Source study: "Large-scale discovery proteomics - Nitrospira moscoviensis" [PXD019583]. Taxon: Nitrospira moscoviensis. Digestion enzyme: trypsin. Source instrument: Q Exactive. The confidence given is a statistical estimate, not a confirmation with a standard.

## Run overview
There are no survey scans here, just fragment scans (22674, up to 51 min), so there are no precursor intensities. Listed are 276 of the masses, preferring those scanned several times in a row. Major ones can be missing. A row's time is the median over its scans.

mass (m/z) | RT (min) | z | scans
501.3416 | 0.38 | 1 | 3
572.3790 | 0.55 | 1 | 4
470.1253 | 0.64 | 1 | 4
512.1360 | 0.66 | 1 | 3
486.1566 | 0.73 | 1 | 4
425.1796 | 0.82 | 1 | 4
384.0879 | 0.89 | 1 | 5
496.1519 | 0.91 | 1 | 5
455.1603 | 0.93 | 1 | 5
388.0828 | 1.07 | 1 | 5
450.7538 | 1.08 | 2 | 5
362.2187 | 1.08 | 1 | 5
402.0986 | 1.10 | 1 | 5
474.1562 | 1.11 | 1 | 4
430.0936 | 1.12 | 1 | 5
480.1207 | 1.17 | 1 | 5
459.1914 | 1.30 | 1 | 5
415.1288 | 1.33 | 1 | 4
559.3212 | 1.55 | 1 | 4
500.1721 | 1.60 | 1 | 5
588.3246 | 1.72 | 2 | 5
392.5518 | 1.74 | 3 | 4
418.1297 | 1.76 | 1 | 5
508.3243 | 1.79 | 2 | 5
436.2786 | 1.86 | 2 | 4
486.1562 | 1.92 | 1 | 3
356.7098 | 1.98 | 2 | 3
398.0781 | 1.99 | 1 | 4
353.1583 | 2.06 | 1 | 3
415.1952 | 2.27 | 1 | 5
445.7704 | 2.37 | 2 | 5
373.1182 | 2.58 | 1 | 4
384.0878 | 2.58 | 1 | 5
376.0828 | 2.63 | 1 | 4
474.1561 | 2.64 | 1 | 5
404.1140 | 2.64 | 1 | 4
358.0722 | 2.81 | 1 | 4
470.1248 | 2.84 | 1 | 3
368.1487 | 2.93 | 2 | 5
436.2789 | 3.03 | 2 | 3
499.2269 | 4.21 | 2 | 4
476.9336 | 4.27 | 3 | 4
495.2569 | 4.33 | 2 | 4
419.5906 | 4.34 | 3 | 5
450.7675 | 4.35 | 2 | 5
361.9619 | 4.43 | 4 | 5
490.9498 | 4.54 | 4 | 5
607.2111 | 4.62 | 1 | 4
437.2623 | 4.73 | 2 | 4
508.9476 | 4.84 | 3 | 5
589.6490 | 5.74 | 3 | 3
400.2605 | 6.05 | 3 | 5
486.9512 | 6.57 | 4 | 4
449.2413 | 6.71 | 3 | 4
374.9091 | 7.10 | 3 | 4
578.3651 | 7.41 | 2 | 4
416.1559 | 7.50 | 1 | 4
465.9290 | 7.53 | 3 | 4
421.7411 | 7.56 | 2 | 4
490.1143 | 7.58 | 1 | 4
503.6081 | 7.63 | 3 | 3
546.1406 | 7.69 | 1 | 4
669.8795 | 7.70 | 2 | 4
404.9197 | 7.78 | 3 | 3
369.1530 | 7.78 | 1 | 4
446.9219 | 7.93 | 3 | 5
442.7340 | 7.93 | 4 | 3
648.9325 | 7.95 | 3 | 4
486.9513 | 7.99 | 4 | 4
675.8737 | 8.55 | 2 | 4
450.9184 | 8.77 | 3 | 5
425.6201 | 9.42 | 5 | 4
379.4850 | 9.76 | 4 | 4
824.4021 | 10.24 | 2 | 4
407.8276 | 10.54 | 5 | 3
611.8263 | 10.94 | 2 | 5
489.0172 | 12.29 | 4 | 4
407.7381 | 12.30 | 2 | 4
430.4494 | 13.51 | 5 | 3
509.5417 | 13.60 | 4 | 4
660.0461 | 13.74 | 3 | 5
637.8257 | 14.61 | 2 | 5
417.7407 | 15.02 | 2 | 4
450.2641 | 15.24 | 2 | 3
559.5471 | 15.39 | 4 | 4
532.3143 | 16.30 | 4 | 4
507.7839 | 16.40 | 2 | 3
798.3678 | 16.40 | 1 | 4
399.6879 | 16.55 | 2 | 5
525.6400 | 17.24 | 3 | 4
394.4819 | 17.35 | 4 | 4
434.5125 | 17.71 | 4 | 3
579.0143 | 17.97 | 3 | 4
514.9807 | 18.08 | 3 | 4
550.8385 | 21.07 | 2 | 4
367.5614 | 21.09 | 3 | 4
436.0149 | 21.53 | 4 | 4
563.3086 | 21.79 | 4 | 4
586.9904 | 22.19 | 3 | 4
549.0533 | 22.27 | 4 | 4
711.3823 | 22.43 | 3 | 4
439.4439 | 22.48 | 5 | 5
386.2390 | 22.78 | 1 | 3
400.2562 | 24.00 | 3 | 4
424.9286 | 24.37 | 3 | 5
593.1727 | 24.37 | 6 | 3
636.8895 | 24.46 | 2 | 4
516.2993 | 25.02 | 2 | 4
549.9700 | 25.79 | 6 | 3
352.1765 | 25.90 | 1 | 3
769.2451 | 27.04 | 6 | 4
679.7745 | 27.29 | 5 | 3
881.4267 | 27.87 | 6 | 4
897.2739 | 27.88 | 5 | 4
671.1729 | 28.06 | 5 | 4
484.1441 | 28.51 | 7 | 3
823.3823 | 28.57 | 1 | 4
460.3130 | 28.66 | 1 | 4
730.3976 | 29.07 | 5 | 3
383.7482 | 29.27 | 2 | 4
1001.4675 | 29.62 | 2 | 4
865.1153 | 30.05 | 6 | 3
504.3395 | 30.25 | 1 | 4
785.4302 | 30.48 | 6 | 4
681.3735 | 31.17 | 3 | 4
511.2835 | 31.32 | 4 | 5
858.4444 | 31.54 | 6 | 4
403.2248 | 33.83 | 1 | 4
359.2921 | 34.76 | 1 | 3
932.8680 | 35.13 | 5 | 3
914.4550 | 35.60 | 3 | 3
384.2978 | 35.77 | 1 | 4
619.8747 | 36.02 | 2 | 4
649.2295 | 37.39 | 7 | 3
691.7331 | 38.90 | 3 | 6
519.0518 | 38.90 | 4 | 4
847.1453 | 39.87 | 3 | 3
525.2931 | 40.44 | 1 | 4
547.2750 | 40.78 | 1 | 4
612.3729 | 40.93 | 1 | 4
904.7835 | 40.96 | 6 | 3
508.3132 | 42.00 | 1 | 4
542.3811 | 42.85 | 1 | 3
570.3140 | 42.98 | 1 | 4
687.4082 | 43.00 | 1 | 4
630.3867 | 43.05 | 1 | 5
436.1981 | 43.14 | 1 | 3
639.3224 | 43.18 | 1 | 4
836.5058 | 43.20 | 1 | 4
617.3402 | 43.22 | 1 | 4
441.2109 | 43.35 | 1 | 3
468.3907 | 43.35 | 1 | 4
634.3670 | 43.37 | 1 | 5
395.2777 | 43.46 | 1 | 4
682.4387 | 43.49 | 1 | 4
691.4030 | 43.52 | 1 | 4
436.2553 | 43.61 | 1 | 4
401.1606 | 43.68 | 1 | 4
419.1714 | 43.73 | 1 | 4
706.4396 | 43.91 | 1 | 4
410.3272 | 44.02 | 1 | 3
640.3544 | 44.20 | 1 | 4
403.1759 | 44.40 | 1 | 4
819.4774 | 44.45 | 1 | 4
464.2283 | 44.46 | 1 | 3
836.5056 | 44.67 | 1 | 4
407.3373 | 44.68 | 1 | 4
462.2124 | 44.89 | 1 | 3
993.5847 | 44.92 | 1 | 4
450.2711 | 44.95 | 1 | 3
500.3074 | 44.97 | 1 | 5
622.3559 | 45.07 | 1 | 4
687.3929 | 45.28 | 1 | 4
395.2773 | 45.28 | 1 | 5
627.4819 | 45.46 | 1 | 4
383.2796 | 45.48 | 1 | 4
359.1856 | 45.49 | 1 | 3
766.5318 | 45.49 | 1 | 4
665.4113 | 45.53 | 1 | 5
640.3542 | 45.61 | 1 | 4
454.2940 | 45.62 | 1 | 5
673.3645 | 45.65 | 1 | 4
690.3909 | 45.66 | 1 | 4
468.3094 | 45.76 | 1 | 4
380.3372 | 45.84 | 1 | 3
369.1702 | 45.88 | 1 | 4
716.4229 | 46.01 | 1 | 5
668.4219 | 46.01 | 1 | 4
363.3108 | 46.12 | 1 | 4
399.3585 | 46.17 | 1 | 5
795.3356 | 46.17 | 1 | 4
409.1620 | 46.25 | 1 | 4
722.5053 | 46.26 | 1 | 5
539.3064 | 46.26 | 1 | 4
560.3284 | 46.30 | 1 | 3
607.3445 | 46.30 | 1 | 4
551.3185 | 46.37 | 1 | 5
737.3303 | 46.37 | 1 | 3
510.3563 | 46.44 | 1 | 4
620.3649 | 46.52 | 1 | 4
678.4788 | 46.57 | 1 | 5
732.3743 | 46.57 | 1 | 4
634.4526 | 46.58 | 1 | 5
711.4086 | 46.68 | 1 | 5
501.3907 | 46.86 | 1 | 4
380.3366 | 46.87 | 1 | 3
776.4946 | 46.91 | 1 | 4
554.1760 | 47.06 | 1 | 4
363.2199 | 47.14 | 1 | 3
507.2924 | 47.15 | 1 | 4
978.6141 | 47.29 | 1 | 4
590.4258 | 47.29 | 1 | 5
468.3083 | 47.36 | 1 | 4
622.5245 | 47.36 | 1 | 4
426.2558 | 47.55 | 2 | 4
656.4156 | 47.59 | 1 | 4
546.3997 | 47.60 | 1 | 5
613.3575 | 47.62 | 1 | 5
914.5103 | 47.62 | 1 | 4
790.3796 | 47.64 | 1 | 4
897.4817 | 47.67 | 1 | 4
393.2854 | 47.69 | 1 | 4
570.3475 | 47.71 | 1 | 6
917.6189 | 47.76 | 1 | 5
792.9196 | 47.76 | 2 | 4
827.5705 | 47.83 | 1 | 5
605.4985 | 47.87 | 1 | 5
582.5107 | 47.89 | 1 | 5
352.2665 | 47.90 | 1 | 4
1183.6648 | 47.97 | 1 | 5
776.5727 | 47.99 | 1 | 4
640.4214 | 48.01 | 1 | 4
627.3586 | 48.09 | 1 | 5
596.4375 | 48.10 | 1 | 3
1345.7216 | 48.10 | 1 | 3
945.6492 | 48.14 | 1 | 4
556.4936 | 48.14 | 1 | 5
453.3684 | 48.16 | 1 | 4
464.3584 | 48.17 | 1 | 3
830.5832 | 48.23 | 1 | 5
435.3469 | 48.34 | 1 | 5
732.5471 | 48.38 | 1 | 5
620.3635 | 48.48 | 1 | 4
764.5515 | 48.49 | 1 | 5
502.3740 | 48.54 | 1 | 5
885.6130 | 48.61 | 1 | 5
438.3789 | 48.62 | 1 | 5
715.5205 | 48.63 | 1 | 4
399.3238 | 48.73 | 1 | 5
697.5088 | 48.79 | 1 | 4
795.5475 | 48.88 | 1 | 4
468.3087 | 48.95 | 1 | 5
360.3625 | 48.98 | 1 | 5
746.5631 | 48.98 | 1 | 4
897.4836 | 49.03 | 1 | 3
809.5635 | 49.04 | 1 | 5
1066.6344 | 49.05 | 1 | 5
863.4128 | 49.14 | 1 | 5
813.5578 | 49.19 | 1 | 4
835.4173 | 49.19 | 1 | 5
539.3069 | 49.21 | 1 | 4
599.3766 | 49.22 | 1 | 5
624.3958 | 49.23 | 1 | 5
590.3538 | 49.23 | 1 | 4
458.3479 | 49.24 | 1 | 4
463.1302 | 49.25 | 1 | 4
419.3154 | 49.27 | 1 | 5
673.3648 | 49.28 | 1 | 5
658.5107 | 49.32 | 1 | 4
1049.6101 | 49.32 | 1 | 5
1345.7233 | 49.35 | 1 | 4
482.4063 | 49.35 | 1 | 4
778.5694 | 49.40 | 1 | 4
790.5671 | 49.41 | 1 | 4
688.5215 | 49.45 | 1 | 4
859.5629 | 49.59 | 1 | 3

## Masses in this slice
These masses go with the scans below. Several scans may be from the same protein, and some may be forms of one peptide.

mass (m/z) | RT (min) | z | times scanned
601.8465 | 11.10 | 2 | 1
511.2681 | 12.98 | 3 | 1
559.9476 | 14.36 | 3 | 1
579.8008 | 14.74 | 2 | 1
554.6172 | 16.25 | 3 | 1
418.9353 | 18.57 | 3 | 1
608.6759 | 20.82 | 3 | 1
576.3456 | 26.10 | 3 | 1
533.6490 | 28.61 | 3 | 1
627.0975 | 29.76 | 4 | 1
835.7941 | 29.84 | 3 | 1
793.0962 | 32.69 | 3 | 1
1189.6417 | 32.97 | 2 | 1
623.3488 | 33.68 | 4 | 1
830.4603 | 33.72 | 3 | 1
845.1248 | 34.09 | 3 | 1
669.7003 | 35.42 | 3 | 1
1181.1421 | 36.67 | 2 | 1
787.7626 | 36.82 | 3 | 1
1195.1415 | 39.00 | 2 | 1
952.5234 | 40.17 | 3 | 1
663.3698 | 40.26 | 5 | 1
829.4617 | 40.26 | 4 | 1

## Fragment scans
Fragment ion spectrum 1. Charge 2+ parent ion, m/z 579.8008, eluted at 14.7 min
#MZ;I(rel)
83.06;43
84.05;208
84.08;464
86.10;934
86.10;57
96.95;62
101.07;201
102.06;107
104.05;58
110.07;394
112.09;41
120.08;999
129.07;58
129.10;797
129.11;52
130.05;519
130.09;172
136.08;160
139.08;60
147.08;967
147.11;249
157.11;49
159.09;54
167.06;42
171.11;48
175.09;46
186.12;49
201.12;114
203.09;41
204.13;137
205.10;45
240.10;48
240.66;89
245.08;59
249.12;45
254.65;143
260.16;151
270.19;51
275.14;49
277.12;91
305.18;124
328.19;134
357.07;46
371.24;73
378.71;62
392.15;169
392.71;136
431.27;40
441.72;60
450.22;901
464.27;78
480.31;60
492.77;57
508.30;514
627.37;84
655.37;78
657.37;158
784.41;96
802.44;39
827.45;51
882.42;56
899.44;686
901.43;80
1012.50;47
What it could be: {"RLTHFEDIQ": "99%"}
Source protein: Putative Carbohydrate/purine kinase, PfkB family (NITMOv2_3689, A0A0K2GGL4)
Peak identities:
84.05: Imm-E-H2O
86.10: Imm-L/I
101.07: Imm-Q
102.06: Imm-E
110.07: Imm-H
112.09: Imm-R-NH3
120.08: Imm-F
129.07: y1-H2O
129.11: a1
130.05: y1-NH3
147.08: y1
245.08: int(ED)
249.12: int(FE-CO)
254.65: b4++
260.16: y2
270.19: b2
277.12: int(FE)
328.19: b5++
371.24: b3
392.15: int(FED)
392.71: b6++
441.72: b7-NH3++
450.22: b7++
480.31: a4
508.30: b4
627.37: a5
655.37: b5
784.41: b6
882.42: b7-NH3
899.44: b7

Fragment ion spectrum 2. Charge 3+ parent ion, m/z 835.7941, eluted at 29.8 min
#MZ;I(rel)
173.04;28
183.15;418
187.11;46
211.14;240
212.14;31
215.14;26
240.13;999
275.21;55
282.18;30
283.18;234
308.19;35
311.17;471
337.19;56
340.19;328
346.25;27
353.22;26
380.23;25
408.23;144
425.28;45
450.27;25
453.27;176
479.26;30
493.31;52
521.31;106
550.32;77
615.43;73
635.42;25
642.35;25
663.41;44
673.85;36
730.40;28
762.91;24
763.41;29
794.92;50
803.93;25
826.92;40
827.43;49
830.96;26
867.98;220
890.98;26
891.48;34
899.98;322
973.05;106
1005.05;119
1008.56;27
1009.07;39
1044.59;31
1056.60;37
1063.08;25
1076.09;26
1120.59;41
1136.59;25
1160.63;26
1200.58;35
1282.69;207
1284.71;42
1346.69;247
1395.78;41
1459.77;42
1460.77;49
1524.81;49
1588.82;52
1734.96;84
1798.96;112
What it could be: {"SVPAAAPIPIELPEGM(+15.99)WDRIAKK": "99%"}
Source protein: DUF2934 domain-containing protein (NITMOv2_3827, A0A0K2GGZ9)
Peak identities:
187.11: b2
240.13: int(PAA)
275.21: y2
282.18: int(API)
311.17: int(PAAA)
337.19: b4-H2O
340.19: int(PIE)
346.25: y3
353.22: int(AAPI)
408.23: b5-H2O
453.27: int(IPIE)
479.26: b6-H2O
521.31: int(PAAAPI)
550.32: int(PIPIE)
615.43: y5
663.41: int(PIPIEL)
673.85: y11++
730.40: y12++
762.91: y13-CH4SO++
794.92: y13++
867.98: y15-CH4SO++
890.98: y15-H2O++
891.48: y15-NH3++
899.98: y15++
973.05: y17-CH4SO++
1005.05: y17++
1056.60: y9-CH4SO
1076.09: y19++
1120.59: y9
1282.69: y11-CH4SO
1346.69: y11
1395.78: y12-CH4SO
1459.77: y12
1460.77: y12 M+1
1524.81: y13-CH4SO
1588.82: y13
1734.96: y15-CH4SO
1798.96: y15

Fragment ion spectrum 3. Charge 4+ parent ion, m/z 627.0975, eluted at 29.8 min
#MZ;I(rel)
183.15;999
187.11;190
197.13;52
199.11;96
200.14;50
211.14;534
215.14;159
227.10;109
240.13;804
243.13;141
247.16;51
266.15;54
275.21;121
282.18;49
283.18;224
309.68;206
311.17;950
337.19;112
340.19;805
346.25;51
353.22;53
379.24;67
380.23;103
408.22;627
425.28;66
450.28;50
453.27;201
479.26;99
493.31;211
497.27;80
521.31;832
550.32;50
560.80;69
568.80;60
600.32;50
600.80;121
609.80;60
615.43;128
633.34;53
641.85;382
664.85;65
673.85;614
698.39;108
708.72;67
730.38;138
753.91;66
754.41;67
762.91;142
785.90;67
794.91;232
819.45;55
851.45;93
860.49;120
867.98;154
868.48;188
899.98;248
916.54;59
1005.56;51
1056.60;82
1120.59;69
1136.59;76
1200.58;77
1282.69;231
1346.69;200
The same neutral mass as scan 2, in a different charge state and at about the same time. The peaks in common include scan 2's y2, y3, y5, y9, y11, y11++, y13++ and y15++.
What it could be: {"SVPAAAPIPIELPEGM(+15.99)WDRIAKK": "99%"}
Source protein: DUF2934 domain-containing protein (NITMOv2_3827, A0A0K2GGZ9)
Peak identities:
187.11: b2
240.13: int(PAA)
266.15: b3-H2O
275.21: y2
282.18: int(API)
311.17: int(PAAA)
337.19: b4-H2O
340.19: int(PIE)
346.25: y3
353.22: int(AAPI)
379.24: int(APIP)
408.22: b5-H2O
453.27: int(IPIE)
479.26: b6-H2O
497.27: b6
521.31: int(PAAAPI)
550.32: int(PIPIE)
560.80: y9++
600.32: y15+++
615.43: y5
641.85: y11-CH4SO++
664.85: y11-H2O++
673.85: y11++
762.91: y13-CH4SO++
785.90: y13-H2O++
794.91: y13++
819.45: y14-CH4SO++
851.45: y14++
867.98: y15-CH4SO++
868.48: y15-CH4SO++ M+1
899.98: y15++
916.54: y7
1056.60: y9-CH4SO
1120.59: y9
1282.69: y11-CH4SO
1346.69: y11

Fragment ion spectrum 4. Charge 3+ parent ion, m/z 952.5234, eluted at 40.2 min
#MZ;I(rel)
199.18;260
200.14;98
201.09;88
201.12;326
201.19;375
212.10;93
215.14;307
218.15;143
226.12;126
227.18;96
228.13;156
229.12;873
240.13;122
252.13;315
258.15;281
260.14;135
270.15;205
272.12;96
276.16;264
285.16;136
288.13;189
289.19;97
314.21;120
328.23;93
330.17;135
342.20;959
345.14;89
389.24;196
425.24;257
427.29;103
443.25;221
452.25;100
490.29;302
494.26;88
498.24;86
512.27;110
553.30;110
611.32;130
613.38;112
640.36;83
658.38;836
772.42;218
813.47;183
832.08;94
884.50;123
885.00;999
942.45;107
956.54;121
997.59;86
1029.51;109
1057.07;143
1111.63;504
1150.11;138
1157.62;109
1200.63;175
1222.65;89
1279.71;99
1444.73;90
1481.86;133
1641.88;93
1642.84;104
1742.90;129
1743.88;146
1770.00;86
What it could be: {"IDIITWTQDPRVFIAEALNPATIEK isolated at M+1": "99%"}
Source protein: Transcription termination/antitermination protein NusA (nusA, A0A0K2GIS2)
Peak identities:
199.18: int(II-CO)
200.14: int(LN-CO)
201.09: int(AE)
201.12: a2
212.10: int(NP)
215.14: int(IT)
227.18: int(II)
228.13: int(LN)
229.12: b2
252.13: int(PAT-H2O)
258.15: y2-H2O
260.14: int(TW-CO)
270.15: int(PAT)
272.12: int(AEA)
276.16: y2
288.13: int(TW)
314.21: a3
328.23: int(IIT)
342.20: b3
345.14: int(TQD)
389.24: y3
443.25: y8++
490.29: y4
512.27: int(PATIE)
613.38: int(PRVFI)
640.36: y6-H2O
658.38: y6
772.42: y7
885.00: y16++
956.54: y9
1057.07: y19++
1150.11: y20++
1200.63: y21++

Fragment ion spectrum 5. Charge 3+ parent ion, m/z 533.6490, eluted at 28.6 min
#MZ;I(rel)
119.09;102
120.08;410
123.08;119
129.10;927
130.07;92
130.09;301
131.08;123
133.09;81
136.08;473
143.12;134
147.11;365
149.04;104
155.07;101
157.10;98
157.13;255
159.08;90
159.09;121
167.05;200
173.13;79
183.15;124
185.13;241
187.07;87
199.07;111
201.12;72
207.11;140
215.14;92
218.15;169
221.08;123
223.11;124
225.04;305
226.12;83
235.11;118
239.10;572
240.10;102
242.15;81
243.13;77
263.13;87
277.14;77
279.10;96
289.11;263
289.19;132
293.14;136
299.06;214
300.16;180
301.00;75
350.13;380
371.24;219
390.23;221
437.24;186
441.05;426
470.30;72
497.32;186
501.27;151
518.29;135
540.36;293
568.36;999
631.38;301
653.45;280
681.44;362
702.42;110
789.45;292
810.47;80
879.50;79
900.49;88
What it could be: {"ARVIGAIESALQTAAK": "99%"}
Source protein: Transcription termination/antitermination protein NusA (nusA, A0A0K2GIS2)
Peak identities:
129.10: y1-H2O
130.09: y1-NH3
147.11: y1
201.12: y2-NH3
218.15: y2
242.15: int(IGA)
289.19: y3
390.23: y4
497.32: b5
501.27: y5-NH3
518.29: y5
540.36: a6
568.36: b6
631.38: y6
653.45: a7
681.44: b7
702.42: y7
789.45: y8
879.50: b9-H2O
900.49: y9-H2O

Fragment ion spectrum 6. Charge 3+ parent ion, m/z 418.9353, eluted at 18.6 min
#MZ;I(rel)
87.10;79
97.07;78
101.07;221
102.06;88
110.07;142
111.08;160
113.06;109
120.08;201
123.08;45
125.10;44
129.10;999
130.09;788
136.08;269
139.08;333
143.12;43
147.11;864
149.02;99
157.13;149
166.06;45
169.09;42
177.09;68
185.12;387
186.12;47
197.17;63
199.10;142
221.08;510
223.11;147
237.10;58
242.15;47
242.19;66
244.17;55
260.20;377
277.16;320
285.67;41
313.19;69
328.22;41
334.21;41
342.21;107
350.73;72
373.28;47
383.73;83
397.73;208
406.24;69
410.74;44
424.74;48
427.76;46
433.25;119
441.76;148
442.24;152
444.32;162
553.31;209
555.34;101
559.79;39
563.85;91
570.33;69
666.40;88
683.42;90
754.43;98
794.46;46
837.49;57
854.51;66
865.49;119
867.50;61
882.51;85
What it could be: {"KLRGDLQAILK": "99%"}
Source protein: Transcriptional regulator, MerR family (NITMOv2_4462, A0A0K2GIS1)
Peak identities:
101.07: Imm-Q
129.10: y1-H2O
130.09: y1-NH3
147.11: y1
242.15: int(LQ)
242.19: b2
260.20: y2
277.16: b5-NH3++
285.67: b5++
313.19: int(LQA)
342.21: b6++
373.28: y3
397.73: b7-NH3++
406.24: b7++
433.25: b8-NH3++
441.76: b8++
442.24: int(LRGD)
444.32: y4
553.31: b5-NH3
563.85: y10++
570.33: b5
666.40: b6-NH3
683.42: b6
794.46: b7-NH3
865.49: b8-NH3
882.51: b8

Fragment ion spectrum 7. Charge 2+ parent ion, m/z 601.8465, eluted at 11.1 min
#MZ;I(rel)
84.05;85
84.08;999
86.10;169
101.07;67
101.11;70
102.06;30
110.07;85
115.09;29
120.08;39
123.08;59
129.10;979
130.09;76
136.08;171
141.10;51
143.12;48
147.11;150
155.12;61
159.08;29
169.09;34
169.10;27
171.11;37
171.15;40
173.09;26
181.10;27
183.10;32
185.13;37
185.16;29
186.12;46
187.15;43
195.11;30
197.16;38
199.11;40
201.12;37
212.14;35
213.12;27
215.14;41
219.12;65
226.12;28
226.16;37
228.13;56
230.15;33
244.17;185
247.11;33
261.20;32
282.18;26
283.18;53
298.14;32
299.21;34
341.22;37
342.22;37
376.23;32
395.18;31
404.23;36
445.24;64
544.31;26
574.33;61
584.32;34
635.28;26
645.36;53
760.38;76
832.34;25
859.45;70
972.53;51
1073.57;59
What it could be: {"KTIVDTVSNPK isolated at M+1": "99%"}
Source protein: Transcription termination/antitermination protein NusA (nusA, A0A0K2GIS2)
Peak identities:
84.08: Imm-K-NH3
86.10: Imm-L/I
101.11: a1
129.10: y1-H2O
130.09: y1-NH3
147.11: y1
212.14: b2-H2O
213.12: b2-NH3
226.16: y2-H2O
230.15: b2
244.17: y2
445.24: y4
544.31: y5
645.36: y6
760.38: y7
859.45: y8
972.53: y9
1073.57: y10

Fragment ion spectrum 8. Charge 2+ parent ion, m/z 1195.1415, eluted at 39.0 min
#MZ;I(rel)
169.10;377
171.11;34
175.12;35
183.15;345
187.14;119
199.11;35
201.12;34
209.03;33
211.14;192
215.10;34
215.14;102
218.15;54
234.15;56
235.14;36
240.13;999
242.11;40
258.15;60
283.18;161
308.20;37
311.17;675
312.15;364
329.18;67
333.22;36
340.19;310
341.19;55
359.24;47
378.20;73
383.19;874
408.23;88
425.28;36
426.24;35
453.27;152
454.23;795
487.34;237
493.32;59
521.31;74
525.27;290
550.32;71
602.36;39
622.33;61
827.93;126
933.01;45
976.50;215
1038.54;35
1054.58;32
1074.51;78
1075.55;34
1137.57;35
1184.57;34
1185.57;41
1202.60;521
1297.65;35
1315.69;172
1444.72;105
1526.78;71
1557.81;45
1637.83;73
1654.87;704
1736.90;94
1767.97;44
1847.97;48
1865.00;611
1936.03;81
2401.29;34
What it could be: {"(+27.99)-SVPAAAPIPIELPEGMWDRIAK": "90%"}
Source protein: DUF2934 domain-containing protein (NITMOv2_3827, A0A0K2GGZ9)
Peak identities:
169.10: int(PA)
183.15: int(PI-CO)
201.12: y2-NH3
211.14: int(PI)
215.10: b2
218.15: y2
240.13: int(PAA)
308.20: int(PIP)
311.17: int(PAAA)
312.15: b3
340.19: int(PIE)
383.19: b4
408.23: int(PAAAP)
426.24: a5
453.27: int(IPIE)
454.23: b5
487.34: y4
521.31: int(PAAAPI)
525.27: b6
550.32: int(PIPIE)
602.36: y5
622.33: b7
827.93: y14++
933.01: y16++
976.50: y8
1184.57: y10-H2O
1185.57: y10-NH3
1202.60: y10
1315.69: y11
1444.72: y12
1557.81: y13
1637.83: y14-NH3
1654.87: y14
1767.97: y15
1847.97: y16-NH3
1865.00: y16
1936.03: y17

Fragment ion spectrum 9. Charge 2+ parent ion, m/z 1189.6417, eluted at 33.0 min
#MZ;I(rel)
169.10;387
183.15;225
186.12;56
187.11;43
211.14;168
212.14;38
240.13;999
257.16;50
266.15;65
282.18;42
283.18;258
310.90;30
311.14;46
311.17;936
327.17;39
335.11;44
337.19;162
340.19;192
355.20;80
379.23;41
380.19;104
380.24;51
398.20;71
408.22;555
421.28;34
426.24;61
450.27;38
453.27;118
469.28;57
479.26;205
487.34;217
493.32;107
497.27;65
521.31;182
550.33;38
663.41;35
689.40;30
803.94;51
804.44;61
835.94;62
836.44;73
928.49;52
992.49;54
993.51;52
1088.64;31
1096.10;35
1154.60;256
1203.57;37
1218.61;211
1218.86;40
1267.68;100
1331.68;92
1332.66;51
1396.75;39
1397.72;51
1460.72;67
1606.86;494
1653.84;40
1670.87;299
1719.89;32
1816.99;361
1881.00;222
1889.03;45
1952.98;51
What it could be: {"SVPAAAPIPIELPEGM(+15.99)WDRIAK isolated at M+1": "85%"}
Source protein: DUF2934 domain-containing protein (NITMOv2_3827, A0A0K2GGZ9)
Peak identities:
169.10: b2-H2O
187.11: b2
240.13: int(PAA)
266.15: b3-H2O
282.18: int(API)
311.17: int(PAAA)
337.19: b4-H2O
340.19: int(PIE)
355.20: b4
379.23: int(APIP)
408.22: b5-H2O
421.28: int(PIPI)
426.24: b5
453.27: int(IPIE)
469.28: a6
479.26: b6-H2O
487.34: y4
497.27: b6
550.33: int(PIPIE)
663.41: int(PIPIEL)
689.40: b8-H2O
803.94: y14-CH4SO++
804.44: y14-CH4SO++ M+1
835.94: y14++
836.44: y14++ M+1
1096.10: y20++
1154.60: y10-CH4SO
1218.61: y10
1267.68: y11-CH4SO
1331.68: y11
1460.72: y12
1606.86: y14-CH4SO
1653.84: y14-NH3
1670.87: y14
1816.99: y16-CH4SO
1881.00: y16

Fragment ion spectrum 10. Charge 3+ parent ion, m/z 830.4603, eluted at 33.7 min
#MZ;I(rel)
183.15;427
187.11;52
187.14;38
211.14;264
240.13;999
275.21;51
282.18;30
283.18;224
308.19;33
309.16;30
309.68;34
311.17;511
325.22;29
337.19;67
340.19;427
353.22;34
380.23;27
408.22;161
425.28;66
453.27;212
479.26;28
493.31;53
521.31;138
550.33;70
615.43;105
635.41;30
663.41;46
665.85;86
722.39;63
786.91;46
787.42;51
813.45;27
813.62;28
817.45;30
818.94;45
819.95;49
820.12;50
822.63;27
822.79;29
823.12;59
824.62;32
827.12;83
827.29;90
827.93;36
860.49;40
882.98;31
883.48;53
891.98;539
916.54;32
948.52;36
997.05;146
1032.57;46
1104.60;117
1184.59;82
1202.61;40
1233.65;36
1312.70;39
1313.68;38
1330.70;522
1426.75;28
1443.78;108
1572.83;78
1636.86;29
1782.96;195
Relative to scan 2, the neutral mass is about 16.00 Da lighter. Shared peaks include that scan's b2, y2 and y5. Shifted by that mass, divided by the ion's charge: that scan's y9 to 1104.60, y11 to 1330.70, y11++ to 665.85, y12 to 1443.78, y12++ to 722.39.
What it could be: {"SVPAAAPIPIELPEGMWDRIAKK": "99%"}
Source protein: DUF2934 domain-containing protein (NITMOv2_3827, A0A0K2GGZ9)
Peak identities:
187.11: b2
240.13: int(PAA)
275.21: y2
282.18: int(API)
311.17: int(PAAA)
337.19: b4-H2O
340.19: int(PIE)
353.22: int(AAPI)
408.22: b5-H2O
453.27: int(IPIE)
479.26: b6-H2O
521.31: int(PAAAPI)
550.33: int(PIPIE)
615.43: y5
663.41: int(PIPIEL)
665.85: y11++
722.39: y12++
786.91: y13++
787.42: y13++ M+1
882.98: y15-H2O++
883.48: y15-NH3++
891.98: y15++
916.54: y7
948.52: y16++
997.05: y17++
1032.57: y18++
1104.60: y9
1233.65: y10
1312.70: y11-H2O
1313.68: y11-NH3
1330.70: y11
1426.75: y12-NH3
1443.78: y12
1572.83: y13
1782.96: y15

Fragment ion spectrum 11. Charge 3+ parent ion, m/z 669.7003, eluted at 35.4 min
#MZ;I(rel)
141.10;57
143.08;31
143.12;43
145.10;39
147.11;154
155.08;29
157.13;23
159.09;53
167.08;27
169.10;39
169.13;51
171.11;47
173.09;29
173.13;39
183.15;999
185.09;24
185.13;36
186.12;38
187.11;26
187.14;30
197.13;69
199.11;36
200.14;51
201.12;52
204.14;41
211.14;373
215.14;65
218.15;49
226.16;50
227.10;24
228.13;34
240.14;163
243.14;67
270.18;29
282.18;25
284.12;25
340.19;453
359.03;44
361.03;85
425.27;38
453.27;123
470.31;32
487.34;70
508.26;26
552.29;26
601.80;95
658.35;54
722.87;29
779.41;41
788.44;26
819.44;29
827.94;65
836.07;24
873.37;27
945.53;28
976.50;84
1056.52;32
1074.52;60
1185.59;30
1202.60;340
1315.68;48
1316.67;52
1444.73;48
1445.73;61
Relative to scan 8, the neutral mass is about 382.19 Da lighter. The peaks in common include scan 8's y2, y4, y8, y10, y11, y12 and y14++. Shifted by that mass: scan 8's b6 to 143.08 (b2 here), b7 to 240.14 (b3 here).
What it could be: {"AAPIPIELPEGMWDRIAK": "99%"}
Source protein: DUF2934 domain-containing protein (NITMOv2_3827, A0A0K2GGZ9)
Peak identities:
143.08: b2
147.11: y1
159.09: Imm-W
200.14: y2-H2O
201.12: y2-NH3
218.15: y2
240.14: b3
282.18: int(API)
284.12: int(PEG)
340.19: int(PIE)
453.27: int(IPIE)
470.31: y4-NH3
487.34: y4
601.80: y10++
658.35: y11++
722.87: y12++
779.41: y13++
788.44: y6
827.94: y14++
976.50: y8
1202.60: y10
1315.68: y11
1444.73: y12
1445.73: y12 M+1

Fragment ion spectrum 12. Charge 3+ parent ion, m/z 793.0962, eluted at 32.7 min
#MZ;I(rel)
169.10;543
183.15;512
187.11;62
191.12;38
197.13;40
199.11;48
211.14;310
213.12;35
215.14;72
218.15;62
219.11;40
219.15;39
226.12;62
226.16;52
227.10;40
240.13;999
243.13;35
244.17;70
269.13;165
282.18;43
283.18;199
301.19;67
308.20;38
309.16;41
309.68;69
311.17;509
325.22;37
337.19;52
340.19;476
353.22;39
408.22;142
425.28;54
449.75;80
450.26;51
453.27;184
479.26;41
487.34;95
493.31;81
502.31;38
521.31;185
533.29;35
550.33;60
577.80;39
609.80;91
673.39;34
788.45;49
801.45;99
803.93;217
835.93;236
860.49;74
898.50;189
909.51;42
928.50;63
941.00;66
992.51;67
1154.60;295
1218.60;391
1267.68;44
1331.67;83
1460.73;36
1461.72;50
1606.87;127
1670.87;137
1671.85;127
Against scan 2, the neutral mass is about 128.09 Da lighter. The peaks in common include scan 2's b2. Shifted by that mass, divided by the ion's charge: scan 2's y3 to 218.15 (y2 here), y5 to 487.34 (y4 here), y9 to 992.51 (y8 here), y11 to 1218.60 (y10 here), y11++ to 609.80 (y10++ here).
What it could be: {"SVPAAAPIPIELPEGM(+15.99)WDRIAK": "90%"}
Source protein: DUF2934 domain-containing protein (NITMOv2_3827, A0A0K2GGZ9)
Peak identities:
169.10: b2-H2O
187.11: b2
218.15: y2
240.13: int(PAA)
282.18: int(API)
308.20: int(PIP)
311.17: int(PAAA)
337.19: b4-H2O
340.19: int(PIE)
353.22: int(AAPI)
408.22: b5-H2O
453.27: int(IPIE)
479.26: b6-H2O
487.34: y4
521.31: int(PAAAPI)
550.33: int(PIPIE)
577.80: y10-CH4SO++
609.80: y10++
788.45: y6
803.93: y14-CH4SO++
835.93: y14++
928.50: y8-CH4SO
941.00: y16++
992.51: y8
1154.60: y10-CH4SO
1218.60: y10
1267.68: y11-CH4SO
1331.67: y11
1460.73: y12
1461.72: y12 M+1
1606.87: y14-CH4SO
1670.87: y14

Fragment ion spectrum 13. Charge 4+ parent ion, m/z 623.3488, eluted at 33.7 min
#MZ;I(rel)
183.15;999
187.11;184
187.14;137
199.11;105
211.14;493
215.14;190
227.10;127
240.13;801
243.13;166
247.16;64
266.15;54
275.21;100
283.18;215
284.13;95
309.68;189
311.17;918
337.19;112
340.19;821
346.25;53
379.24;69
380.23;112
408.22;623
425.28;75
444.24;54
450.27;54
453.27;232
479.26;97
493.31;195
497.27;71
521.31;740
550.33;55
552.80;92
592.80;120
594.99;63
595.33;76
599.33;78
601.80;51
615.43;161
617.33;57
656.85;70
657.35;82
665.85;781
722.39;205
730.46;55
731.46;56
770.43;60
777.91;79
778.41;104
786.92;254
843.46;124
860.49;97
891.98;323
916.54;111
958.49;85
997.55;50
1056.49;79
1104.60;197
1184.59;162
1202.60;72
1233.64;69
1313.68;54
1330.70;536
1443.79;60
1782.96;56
What it could be: {"SVPAAAPIPIELPEGMWDRIAKK isolated at M+1": "99%"}
Source protein: DUF2934 domain-containing protein (NITMOv2_3827, A0A0K2GGZ9)
Peak identities:
187.11: b2
240.13: int(PAA)
266.15: b3-H2O
275.21: y2
284.13: int(PEG)
311.17: int(PAAA)
337.19: b4-H2O
340.19: int(PIE)
346.25: y3
379.24: int(APIP)
408.22: b5-H2O
444.24: y11+++
453.27: int(IPIE)
479.26: b6-H2O
497.27: b6
521.31: int(PAAAPI)
550.33: int(PIPIE)
552.80: y9++
594.99: y15+++
595.33: y15+++ M+1
615.43: y5
617.33: y10++
656.85: y11-H2O++
657.35: y11-H2O++ M+1
665.85: y11++
722.39: y12++
730.46: y6
777.91: y13-H2O++
778.41: y13-H2O++ M+1
786.92: y13++
843.46: y14++
891.98: y15++
916.54: y7
1104.60: y9
1233.64: y10
1313.68: y11-NH3
1330.70: y11
1443.79: y12
1782.96: y15

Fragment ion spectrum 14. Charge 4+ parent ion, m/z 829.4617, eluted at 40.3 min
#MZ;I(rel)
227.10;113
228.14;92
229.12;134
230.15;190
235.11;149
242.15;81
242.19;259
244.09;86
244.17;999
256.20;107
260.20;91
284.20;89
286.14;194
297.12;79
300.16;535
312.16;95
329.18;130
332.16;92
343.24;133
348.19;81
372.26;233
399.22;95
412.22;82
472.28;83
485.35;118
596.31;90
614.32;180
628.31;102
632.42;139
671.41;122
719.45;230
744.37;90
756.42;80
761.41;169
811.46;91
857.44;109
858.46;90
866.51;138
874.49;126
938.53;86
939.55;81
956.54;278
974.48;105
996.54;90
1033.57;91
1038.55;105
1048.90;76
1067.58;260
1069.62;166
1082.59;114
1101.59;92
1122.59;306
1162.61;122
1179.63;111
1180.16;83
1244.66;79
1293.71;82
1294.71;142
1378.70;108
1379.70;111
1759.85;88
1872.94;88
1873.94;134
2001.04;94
What it could be: {"IGEVSQLTKLPAYVLRFWESEFSFLKPK isolated at M+2": "99%"}
Source protein: Transcriptional regulator, MerR family (NITMOv2_4462, A0A0K2GIS1)
Peak identities:
229.12: int(EV)
230.15: int(TK)
235.11: int(AY)
242.15: int(QL)
242.19: int(KL)
244.17: y2
286.14: int(GEV)
300.16: b3
329.18: int(SQL)
332.16: int(PAY)
343.24: int(LTK)
348.19: int(SFL)
372.26: y3
399.22: b4
485.35: y4
596.31: b6-H2O
614.32: b6
632.42: y5
719.45: y6
866.51: y7
938.53: b9-H2O
956.54: b9
1038.55: y16++
1069.62: b10
1082.59: y9
1122.59: y18++
1293.71: y21++
1379.70: y11-H2O

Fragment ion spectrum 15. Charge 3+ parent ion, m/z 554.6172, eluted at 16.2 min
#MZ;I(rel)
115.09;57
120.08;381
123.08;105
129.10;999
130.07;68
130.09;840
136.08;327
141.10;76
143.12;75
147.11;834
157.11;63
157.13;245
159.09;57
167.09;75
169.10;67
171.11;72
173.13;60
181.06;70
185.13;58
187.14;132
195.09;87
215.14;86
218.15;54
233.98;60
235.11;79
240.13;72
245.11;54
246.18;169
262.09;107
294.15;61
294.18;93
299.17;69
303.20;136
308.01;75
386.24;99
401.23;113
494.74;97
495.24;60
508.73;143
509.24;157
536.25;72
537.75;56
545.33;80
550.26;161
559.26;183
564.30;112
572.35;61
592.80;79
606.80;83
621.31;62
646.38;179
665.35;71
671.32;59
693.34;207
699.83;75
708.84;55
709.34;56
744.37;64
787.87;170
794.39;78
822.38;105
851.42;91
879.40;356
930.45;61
What it could be: {"RMLYEEGHTLEGVK": "99%"}
Source protein: Transcriptional regulator, MerR family (NITMOv2_4462, A0A0K2GIS1)
Peak identities:
129.10: y1-H2O
130.09: y1-NH3
136.08: Imm-Y
147.11: y1
167.09: int(GH-CO)
187.14: int(TL-CO)
195.09: int(GH)
215.14: int(TL)
246.18: y2
303.20: y3
401.23: b3
508.73: b8++
509.24: b8++ M+1
545.33: y5
550.26: b9-H2O++
559.26: b9++
564.30: b4
606.80: b10-H2O++
646.38: y6
665.35: a5
671.32: b11-H2O++
693.34: b5
699.83: b12-H2O++
708.84: b12++
709.34: b12++ M+1
744.37: y13-H2O++
794.39: a6
822.38: b6
851.42: a7
879.40: b7

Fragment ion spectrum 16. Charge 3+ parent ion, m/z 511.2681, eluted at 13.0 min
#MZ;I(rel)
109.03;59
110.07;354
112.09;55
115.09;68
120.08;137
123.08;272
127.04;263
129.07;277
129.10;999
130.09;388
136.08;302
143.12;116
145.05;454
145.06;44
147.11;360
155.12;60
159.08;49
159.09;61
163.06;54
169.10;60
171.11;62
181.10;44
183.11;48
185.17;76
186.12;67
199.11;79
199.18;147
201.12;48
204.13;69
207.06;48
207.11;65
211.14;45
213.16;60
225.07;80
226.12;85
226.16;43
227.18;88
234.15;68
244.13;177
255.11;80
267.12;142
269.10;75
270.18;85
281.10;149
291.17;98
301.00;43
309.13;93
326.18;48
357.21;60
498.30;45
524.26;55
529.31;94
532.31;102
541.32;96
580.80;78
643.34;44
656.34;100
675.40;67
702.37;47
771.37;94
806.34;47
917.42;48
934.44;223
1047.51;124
What it could be: {"GASGVLLYDDRTHK": "99%"}
Source protein: Regulator of SigK (NITMOv2_2458, A0A0K2GD38)
Peak identities:
110.07: Imm-H
112.09: Imm-R-NH3
129.07: b2
129.10: y1-H2O
130.09: y1-NH3
136.08: Imm-Y
147.11: y1
226.12: int(SGV-H2O)
244.13: int(SGV)
255.11: b4-H2O
270.18: int(GVL)
357.21: int(SGVL)
524.26: y8++
541.32: y4
580.80: y9++
656.34: y5
702.37: y12++
771.37: y6
917.42: y7-NH3
934.44: y7
1047.51: y8

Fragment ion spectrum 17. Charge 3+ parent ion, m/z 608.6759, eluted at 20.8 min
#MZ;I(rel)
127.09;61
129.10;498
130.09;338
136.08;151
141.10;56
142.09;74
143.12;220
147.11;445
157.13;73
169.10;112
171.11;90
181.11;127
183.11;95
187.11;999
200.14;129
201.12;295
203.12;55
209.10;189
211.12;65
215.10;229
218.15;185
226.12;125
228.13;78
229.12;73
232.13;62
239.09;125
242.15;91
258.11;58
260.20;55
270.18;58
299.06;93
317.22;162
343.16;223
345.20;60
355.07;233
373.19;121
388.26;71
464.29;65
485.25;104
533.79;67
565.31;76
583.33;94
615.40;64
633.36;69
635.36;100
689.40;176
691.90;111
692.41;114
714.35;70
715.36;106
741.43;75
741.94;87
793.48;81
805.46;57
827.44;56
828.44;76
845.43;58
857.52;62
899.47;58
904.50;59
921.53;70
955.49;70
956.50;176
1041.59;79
What it could be: {"DVQVILSRSHPQFVAK": "99%"}
Source protein: Transcription termination/antitermination protein NusA (nusA, A0A0K2GIS2)
Peak identities:
129.10: y1-H2O
130.09: y1-NH3
143.12: int(VA-CO)
147.11: y1
171.11: int(VA)
187.11: a2
200.14: y2-H2O
201.12: y2-NH3
215.10: b2
218.15: y2
226.12: int(PQ)
228.13: int(VQ)
317.22: y3
343.16: b3
345.20: y6++
373.19: int(PQF)
464.29: y4
635.36: y11++
689.40: y6
691.90: y12++
692.41: y12++ M+1
741.43: y13++
741.94: y13++ M+1
805.46: y14++

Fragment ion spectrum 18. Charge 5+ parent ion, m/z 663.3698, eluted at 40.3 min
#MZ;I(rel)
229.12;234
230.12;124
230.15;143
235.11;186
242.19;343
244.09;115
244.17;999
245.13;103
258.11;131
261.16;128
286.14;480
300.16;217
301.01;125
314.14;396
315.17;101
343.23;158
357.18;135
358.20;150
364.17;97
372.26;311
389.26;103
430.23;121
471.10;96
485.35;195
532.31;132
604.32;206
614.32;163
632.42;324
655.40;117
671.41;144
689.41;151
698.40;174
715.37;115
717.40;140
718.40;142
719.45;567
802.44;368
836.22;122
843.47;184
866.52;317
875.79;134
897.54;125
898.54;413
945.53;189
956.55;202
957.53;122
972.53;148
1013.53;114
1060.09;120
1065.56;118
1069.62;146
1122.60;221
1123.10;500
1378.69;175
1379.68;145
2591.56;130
What it could be: {"IGEVSQLTKLPAYVLRFWESEFSFLKPK": "90%"}
Source protein: Transcriptional regulator, MerR family (NITMOv2_4462, A0A0K2GIS1)
Peak identities:
244.17: y2
286.14: int(GEV)
300.16: b3
315.17: int(VSQ)
343.23: int(LTK)
372.26: y3
389.26: int(FLK)
430.23: int(SQLT)
485.35: y4
614.32: b6
632.42: y5
719.45: y6
866.52: y7
956.55: b9
1065.56: y9-NH3
1069.62: b10
1122.60: y18++
1123.10: y18++ M+1

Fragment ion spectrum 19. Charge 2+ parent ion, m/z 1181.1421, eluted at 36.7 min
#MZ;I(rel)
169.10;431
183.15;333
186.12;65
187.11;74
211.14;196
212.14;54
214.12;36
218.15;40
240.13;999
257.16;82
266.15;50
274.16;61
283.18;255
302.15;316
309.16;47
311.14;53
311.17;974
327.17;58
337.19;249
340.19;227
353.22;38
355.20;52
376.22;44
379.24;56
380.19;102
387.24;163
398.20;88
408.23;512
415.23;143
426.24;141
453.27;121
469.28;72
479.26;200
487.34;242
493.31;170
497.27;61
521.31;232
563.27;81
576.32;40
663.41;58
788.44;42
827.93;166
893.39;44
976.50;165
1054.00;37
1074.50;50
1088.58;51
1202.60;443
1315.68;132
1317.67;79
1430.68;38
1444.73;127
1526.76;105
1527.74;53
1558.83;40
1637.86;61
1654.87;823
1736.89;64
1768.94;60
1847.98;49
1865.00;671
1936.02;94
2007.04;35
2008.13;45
Compared with scan 12, the neutral mass is about 16.00 Da lighter. Recurring here: that scan's b2, y2, y4 and y6. Shifted by that mass: that scan's y8 to 976.50, y10 to 1202.60, y11 to 1315.68, y12 to 1444.73, y14 to 1654.87.
What it could be: {"SVPAAAPIPIELPEGMWDRIAK": "99%"}
Source protein: DUF2934 domain-containing protein (NITMOv2_3827, A0A0K2GGZ9)
Peak identities:
169.10: b2-H2O
183.15: int(PI-CO)
187.11: b2
211.14: int(PI)
214.12: int(AAA)
218.15: y2
240.13: int(PAA)
266.15: b3-H2O
311.17: int(PAAA)
337.19: b4-H2O
340.19: int(PIE)
353.22: int(AAPI)
355.20: b4
379.24: int(APIP)
408.23: b5-H2O
426.24: b5
453.27: int(IPIE)
469.28: a6
479.26: b6-H2O
487.34: y4
497.27: b6
521.31: int(PAAAPI)
576.32: b7-H2O
663.41: int(PIPIEL)
788.44: y6
827.93: y14++
976.50: y8
1202.60: y10
1315.68: y11
1444.73: y12
1637.86: y14-NH3
1654.87: y14
1847.98: y16-NH3
1865.00: y16
1936.02: y17
2007.04: y18

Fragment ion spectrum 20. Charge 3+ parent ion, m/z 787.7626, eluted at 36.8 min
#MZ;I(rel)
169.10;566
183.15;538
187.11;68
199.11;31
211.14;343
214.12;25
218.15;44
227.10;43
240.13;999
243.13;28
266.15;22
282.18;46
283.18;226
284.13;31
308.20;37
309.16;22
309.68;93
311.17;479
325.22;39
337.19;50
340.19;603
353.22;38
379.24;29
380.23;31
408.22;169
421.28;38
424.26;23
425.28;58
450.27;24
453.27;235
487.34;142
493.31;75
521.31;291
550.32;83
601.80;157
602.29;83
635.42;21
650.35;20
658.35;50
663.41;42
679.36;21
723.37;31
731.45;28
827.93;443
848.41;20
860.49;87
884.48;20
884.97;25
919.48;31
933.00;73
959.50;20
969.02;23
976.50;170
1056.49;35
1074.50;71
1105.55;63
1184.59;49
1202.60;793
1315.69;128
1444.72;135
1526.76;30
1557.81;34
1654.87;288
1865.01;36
The same neutral mass as scan 19, in a different charge state and at about the same time. Recurring here: that scan's y4, y8, y10, y11, y12, y14, y14++ and y16.
What it could be: {"SVPAAAPIPIELPEGMWDRIAK": "99%"}
Source protein: DUF2934 domain-containing protein (NITMOv2_3827, A0A0K2GGZ9)
Peak identities:
169.10: b2-H2O
183.15: int(PI-CO)
187.11: b2
199.11: int(PE-CO)
211.14: int(PI)
214.12: int(AAA)
218.15: y2
227.10: int(PE)
240.13: int(PAA)
243.13: int(IE)
266.15: b3-H2O
282.18: int(API)
308.20: int(PIP)
311.17: int(PAAA)
337.19: b4-H2O
340.19: int(PIE)
353.22: int(AAPI)
379.24: int(APIP)
408.22: b5-H2O
421.28: int(PIPI)
453.27: int(IPIE)
487.34: y4
521.31: int(PAAAPI)
550.32: int(PIPIE)
601.80: y10++
658.35: y11++
663.41: int(PIPIEL)
679.36: int(PIELPE)
827.93: y14++
884.48: y15++
884.97: y15++ M+1
919.48: y7
933.00: y16++
976.50: y8
1105.55: y9
1184.59: y10-H2O
1202.60: y10
1315.69: y11
1444.72: y12
1557.81: y13
1654.87: y14
1865.01: y16

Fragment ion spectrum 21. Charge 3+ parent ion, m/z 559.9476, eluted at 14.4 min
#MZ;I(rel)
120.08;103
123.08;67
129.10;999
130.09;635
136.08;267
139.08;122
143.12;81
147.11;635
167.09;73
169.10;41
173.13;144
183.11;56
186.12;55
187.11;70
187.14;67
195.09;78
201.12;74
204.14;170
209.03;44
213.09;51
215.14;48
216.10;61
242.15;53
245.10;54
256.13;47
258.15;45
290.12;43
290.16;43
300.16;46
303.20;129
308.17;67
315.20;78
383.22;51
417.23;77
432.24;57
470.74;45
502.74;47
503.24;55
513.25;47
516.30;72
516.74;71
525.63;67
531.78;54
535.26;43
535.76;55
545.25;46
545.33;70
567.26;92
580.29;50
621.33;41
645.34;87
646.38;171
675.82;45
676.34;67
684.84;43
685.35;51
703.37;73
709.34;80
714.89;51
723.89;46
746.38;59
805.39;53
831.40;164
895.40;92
Compared with scan 15, the neutral mass is about 15.99 Da heavier. Shared peaks include scan 15's y1, y3, y5 and y6. Moved by the same mass, divided by the ion's charge: that scan's b3 to 417.23, b4 to 580.29, b5 to 709.34, b7 to 895.40, b8++ to 516.74.
What it could be: {"RM(+15.99)LYEEGHTLEGVK": "98%"}
Source protein: Transcriptional regulator, MerR family (NITMOv2_4462, A0A0K2GIS1)
Peak identities:
129.10: y1-H2O
130.09: y1-NH3
136.08: Imm-Y
147.11: y1
300.16: int(LEG)
303.20: y3
383.22: y7-H2O++
417.23: b3
432.24: y4
516.30: b4-CH4SO
516.74: b8++
545.33: y5
567.26: b9++
580.29: b4
645.34: b5-CH4SO
646.38: y6
709.34: b5
831.40: b7-CH4SO
895.40: b7

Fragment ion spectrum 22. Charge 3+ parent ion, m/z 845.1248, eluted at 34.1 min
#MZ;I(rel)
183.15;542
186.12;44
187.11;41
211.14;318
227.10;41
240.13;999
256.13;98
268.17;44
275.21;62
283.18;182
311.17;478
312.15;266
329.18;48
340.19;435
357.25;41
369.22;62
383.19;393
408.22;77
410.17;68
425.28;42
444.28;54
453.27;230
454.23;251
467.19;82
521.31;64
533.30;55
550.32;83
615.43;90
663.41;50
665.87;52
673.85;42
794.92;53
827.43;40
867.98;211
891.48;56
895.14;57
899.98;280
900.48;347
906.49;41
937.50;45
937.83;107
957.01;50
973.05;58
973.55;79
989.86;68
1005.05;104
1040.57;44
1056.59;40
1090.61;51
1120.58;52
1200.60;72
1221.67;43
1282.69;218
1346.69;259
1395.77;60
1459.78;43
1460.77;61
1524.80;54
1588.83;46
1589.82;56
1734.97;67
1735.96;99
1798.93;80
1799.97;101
Compared with scan 3, the neutral mass is about 27.99 Da heavier. The peaks in common include scan 3's y2, y5, y9, y11, y11++, y13++ and y15++.
What it could be: {"(+27.99)-SVPAAAPIPIELPEGM(+15.99)WDRIAKK": "85%"}
Source protein: DUF2934 domain-containing protein (NITMOv2_3827, A0A0K2GGZ9)
Peak identities:
187.11: a2
240.13: int(PAA)
268.17: int(VPA)
275.21: y2
311.17: int(PAAA)
312.15: b3
340.19: int(PIE)
383.19: b4
408.22: int(PAAAP)
453.27: int(IPIE)
454.23: b5
521.31: int(PAAAPI)
550.32: int(PIPIE)
615.43: y5
663.41: int(PIPIEL)
673.85: y11++
794.92: y13++
867.98: y15-CH4SO++
891.48: y15-NH3++
899.98: y15++
900.48: y15++ M+1
973.05: y17-CH4SO++
973.55: y17-CH4SO++ M+1
1005.05: y17++
1040.57: y18++
1056.59: y9-CH4SO
1120.58: y9
1282.69: y11-CH4SO
1346.69: y11
1395.77: b14-H2O
1459.78: y12
1588.83: y13
1589.82: y13 M+1
1798.93: y15

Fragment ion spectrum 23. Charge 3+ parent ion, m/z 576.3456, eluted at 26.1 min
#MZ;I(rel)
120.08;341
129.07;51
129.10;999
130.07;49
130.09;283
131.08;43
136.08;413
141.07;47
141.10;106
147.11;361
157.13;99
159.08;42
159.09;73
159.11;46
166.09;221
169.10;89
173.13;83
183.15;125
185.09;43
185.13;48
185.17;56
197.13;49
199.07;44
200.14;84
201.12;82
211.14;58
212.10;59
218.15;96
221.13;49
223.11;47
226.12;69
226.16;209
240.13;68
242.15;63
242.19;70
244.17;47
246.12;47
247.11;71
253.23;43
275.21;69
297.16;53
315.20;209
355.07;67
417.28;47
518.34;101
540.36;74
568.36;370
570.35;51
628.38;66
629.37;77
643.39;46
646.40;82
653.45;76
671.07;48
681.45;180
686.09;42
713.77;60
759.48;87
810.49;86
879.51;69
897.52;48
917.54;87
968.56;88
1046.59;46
Relative to scan 5, the neutral mass is about 128.09 Da heavier. Shared peaks include that scan's b6, b7 and y1. Shifted by that mass: scan 5's y3 to 417.28 (y4 here), y4 to 518.34 (y5 here), y5 to 646.40 (y6 here), y6 to 759.48 (y7 here), y8 to 917.54 (y9 here).
What it could be: {"ARVIGAIESALQTAAKK": "99%"}
Source protein: Transcription termination/antitermination protein NusA (nusA, A0A0K2GIS2)
Peak identities:
129.10: y1-H2O
130.09: y1-NH3
147.11: y1
242.15: int(IGA)
275.21: y2
417.28: y4
518.34: y5
540.36: a6
568.36: b6
570.35: precursor-H2O+++
628.38: y6-H2O
629.37: y6-NH3
646.40: y6
653.45: a7
681.45: b7
759.48: y7
810.49: b8
879.51: b9-H2O
897.52: b9
917.54: y9
968.56: b10
1046.59: y10

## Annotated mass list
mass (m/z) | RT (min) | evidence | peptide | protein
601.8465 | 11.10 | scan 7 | KTIVDTVSNPK isolated at M+1 | nusA
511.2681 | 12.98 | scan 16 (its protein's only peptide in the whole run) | GASGVLLYDDRTHK | Regulator of SigK (A0A0K2GD38) (rests on one peptide)
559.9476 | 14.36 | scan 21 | RM(+15.99)LYEEGHTLEGVK | Transcriptional regulator, MerR family (A0A0K2GIS1)
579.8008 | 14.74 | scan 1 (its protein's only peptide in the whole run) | RLTHFEDIQ | Putative Carbohydrate/purine kinase, PfkB family (A0A0K2GGL4) (rests on one peptide)
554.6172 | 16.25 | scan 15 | RMLYEEGHTLEGVK | Transcriptional regulator, MerR family (A0A0K2GIS1)
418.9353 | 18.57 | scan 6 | KLRGDLQAILK | Transcriptional regulator, MerR family (A0A0K2GIS1)
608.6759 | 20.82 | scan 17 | DVQVILSRSHPQFVAK | nusA
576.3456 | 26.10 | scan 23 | ARVIGAIESALQTAAKK | nusA
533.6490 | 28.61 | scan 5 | ARVIGAIESALQTAAK | nusA
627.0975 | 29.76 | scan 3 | SVPAAAPIPIELPEGM(+15.99)WDRIAKK | DUF2934 domain-containing protein (A0A0K2GGZ9)
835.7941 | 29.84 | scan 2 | SVPAAAPIPIELPEGM(+15.99)WDRIAKK | DUF2934 domain-containing protein (A0A0K2GGZ9)
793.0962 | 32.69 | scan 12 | SVPAAAPIPIELPEGM(+15.99)WDRIAK | DUF2934 domain-containing protein (A0A0K2GGZ9)
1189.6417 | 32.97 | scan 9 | SVPAAAPIPIELPEGM(+15.99)WDRIAK isolated at M+1 | DUF2934 domain-containing protein (A0A0K2GGZ9)
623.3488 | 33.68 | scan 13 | SVPAAAPIPIELPEGMWDRIAKK isolated at M+1 | DUF2934 domain-containing protein (A0A0K2GGZ9)
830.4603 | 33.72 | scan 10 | SVPAAAPIPIELPEGMWDRIAKK | DUF2934 domain-containing protein (A0A0K2GGZ9)
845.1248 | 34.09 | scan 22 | (+27.99)-SVPAAAPIPIELPEGM(+15.99)WDRIAKK | DUF2934 domain-containing protein (A0A0K2GGZ9)
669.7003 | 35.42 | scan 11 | AAPIPIELPEGMWDRIAK | DUF2934 domain-containing protein (A0A0K2GGZ9)
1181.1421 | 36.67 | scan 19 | SVPAAAPIPIELPEGMWDRIAK | DUF2934 domain-containing protein (A0A0K2GGZ9)
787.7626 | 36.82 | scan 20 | SVPAAAPIPIELPEGMWDRIAK | DUF2934 domain-containing protein (A0A0K2GGZ9)
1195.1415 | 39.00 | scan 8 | (+27.99)-SVPAAAPIPIELPEGMWDRIAK | DUF2934 domain-containing protein (A0A0K2GGZ9)
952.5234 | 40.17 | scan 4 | IDIITWTQDPRVFIAEALNPATIEK isolated at M+1 | nusA
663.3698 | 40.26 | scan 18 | IGEVSQLTKLPAYVLRFWESEFSFLKPK | Transcriptional regulator, MerR family (A0A0K2GIS1)
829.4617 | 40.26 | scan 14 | IGEVSQLTKLPAYVLRFWESEFSFLKPK isolated at M+2 | Transcriptional regulator, MerR family (A0A0K2GIS1)

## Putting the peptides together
- Scans 2, 3, 8, 9, 10, 11, 12, 13, 19, 20 and 22: 3 peptides of DUF2934 domain-containing protein (NITMOv2_3827, A0A0K2GGZ9). These scans cover residues 13-35 of its 70 residues.
- Scans 4, 5, 7, 17 and 23: 5 peptides of Transcription termination/antitermination protein NusA (nusA, A0A0K2GIS2). These scans cover residues 21-37, 62-72, 191-206 and 270-294 of its 389 residues.
- Scans 6, 14, 15, 18 and 21: 3 peptides of Transcriptional regulator, MerR family (NITMOv2_4462, A0A0K2GIS1). These scans cover residues 15-42, 64-77 and 98-108 of its 115 residues.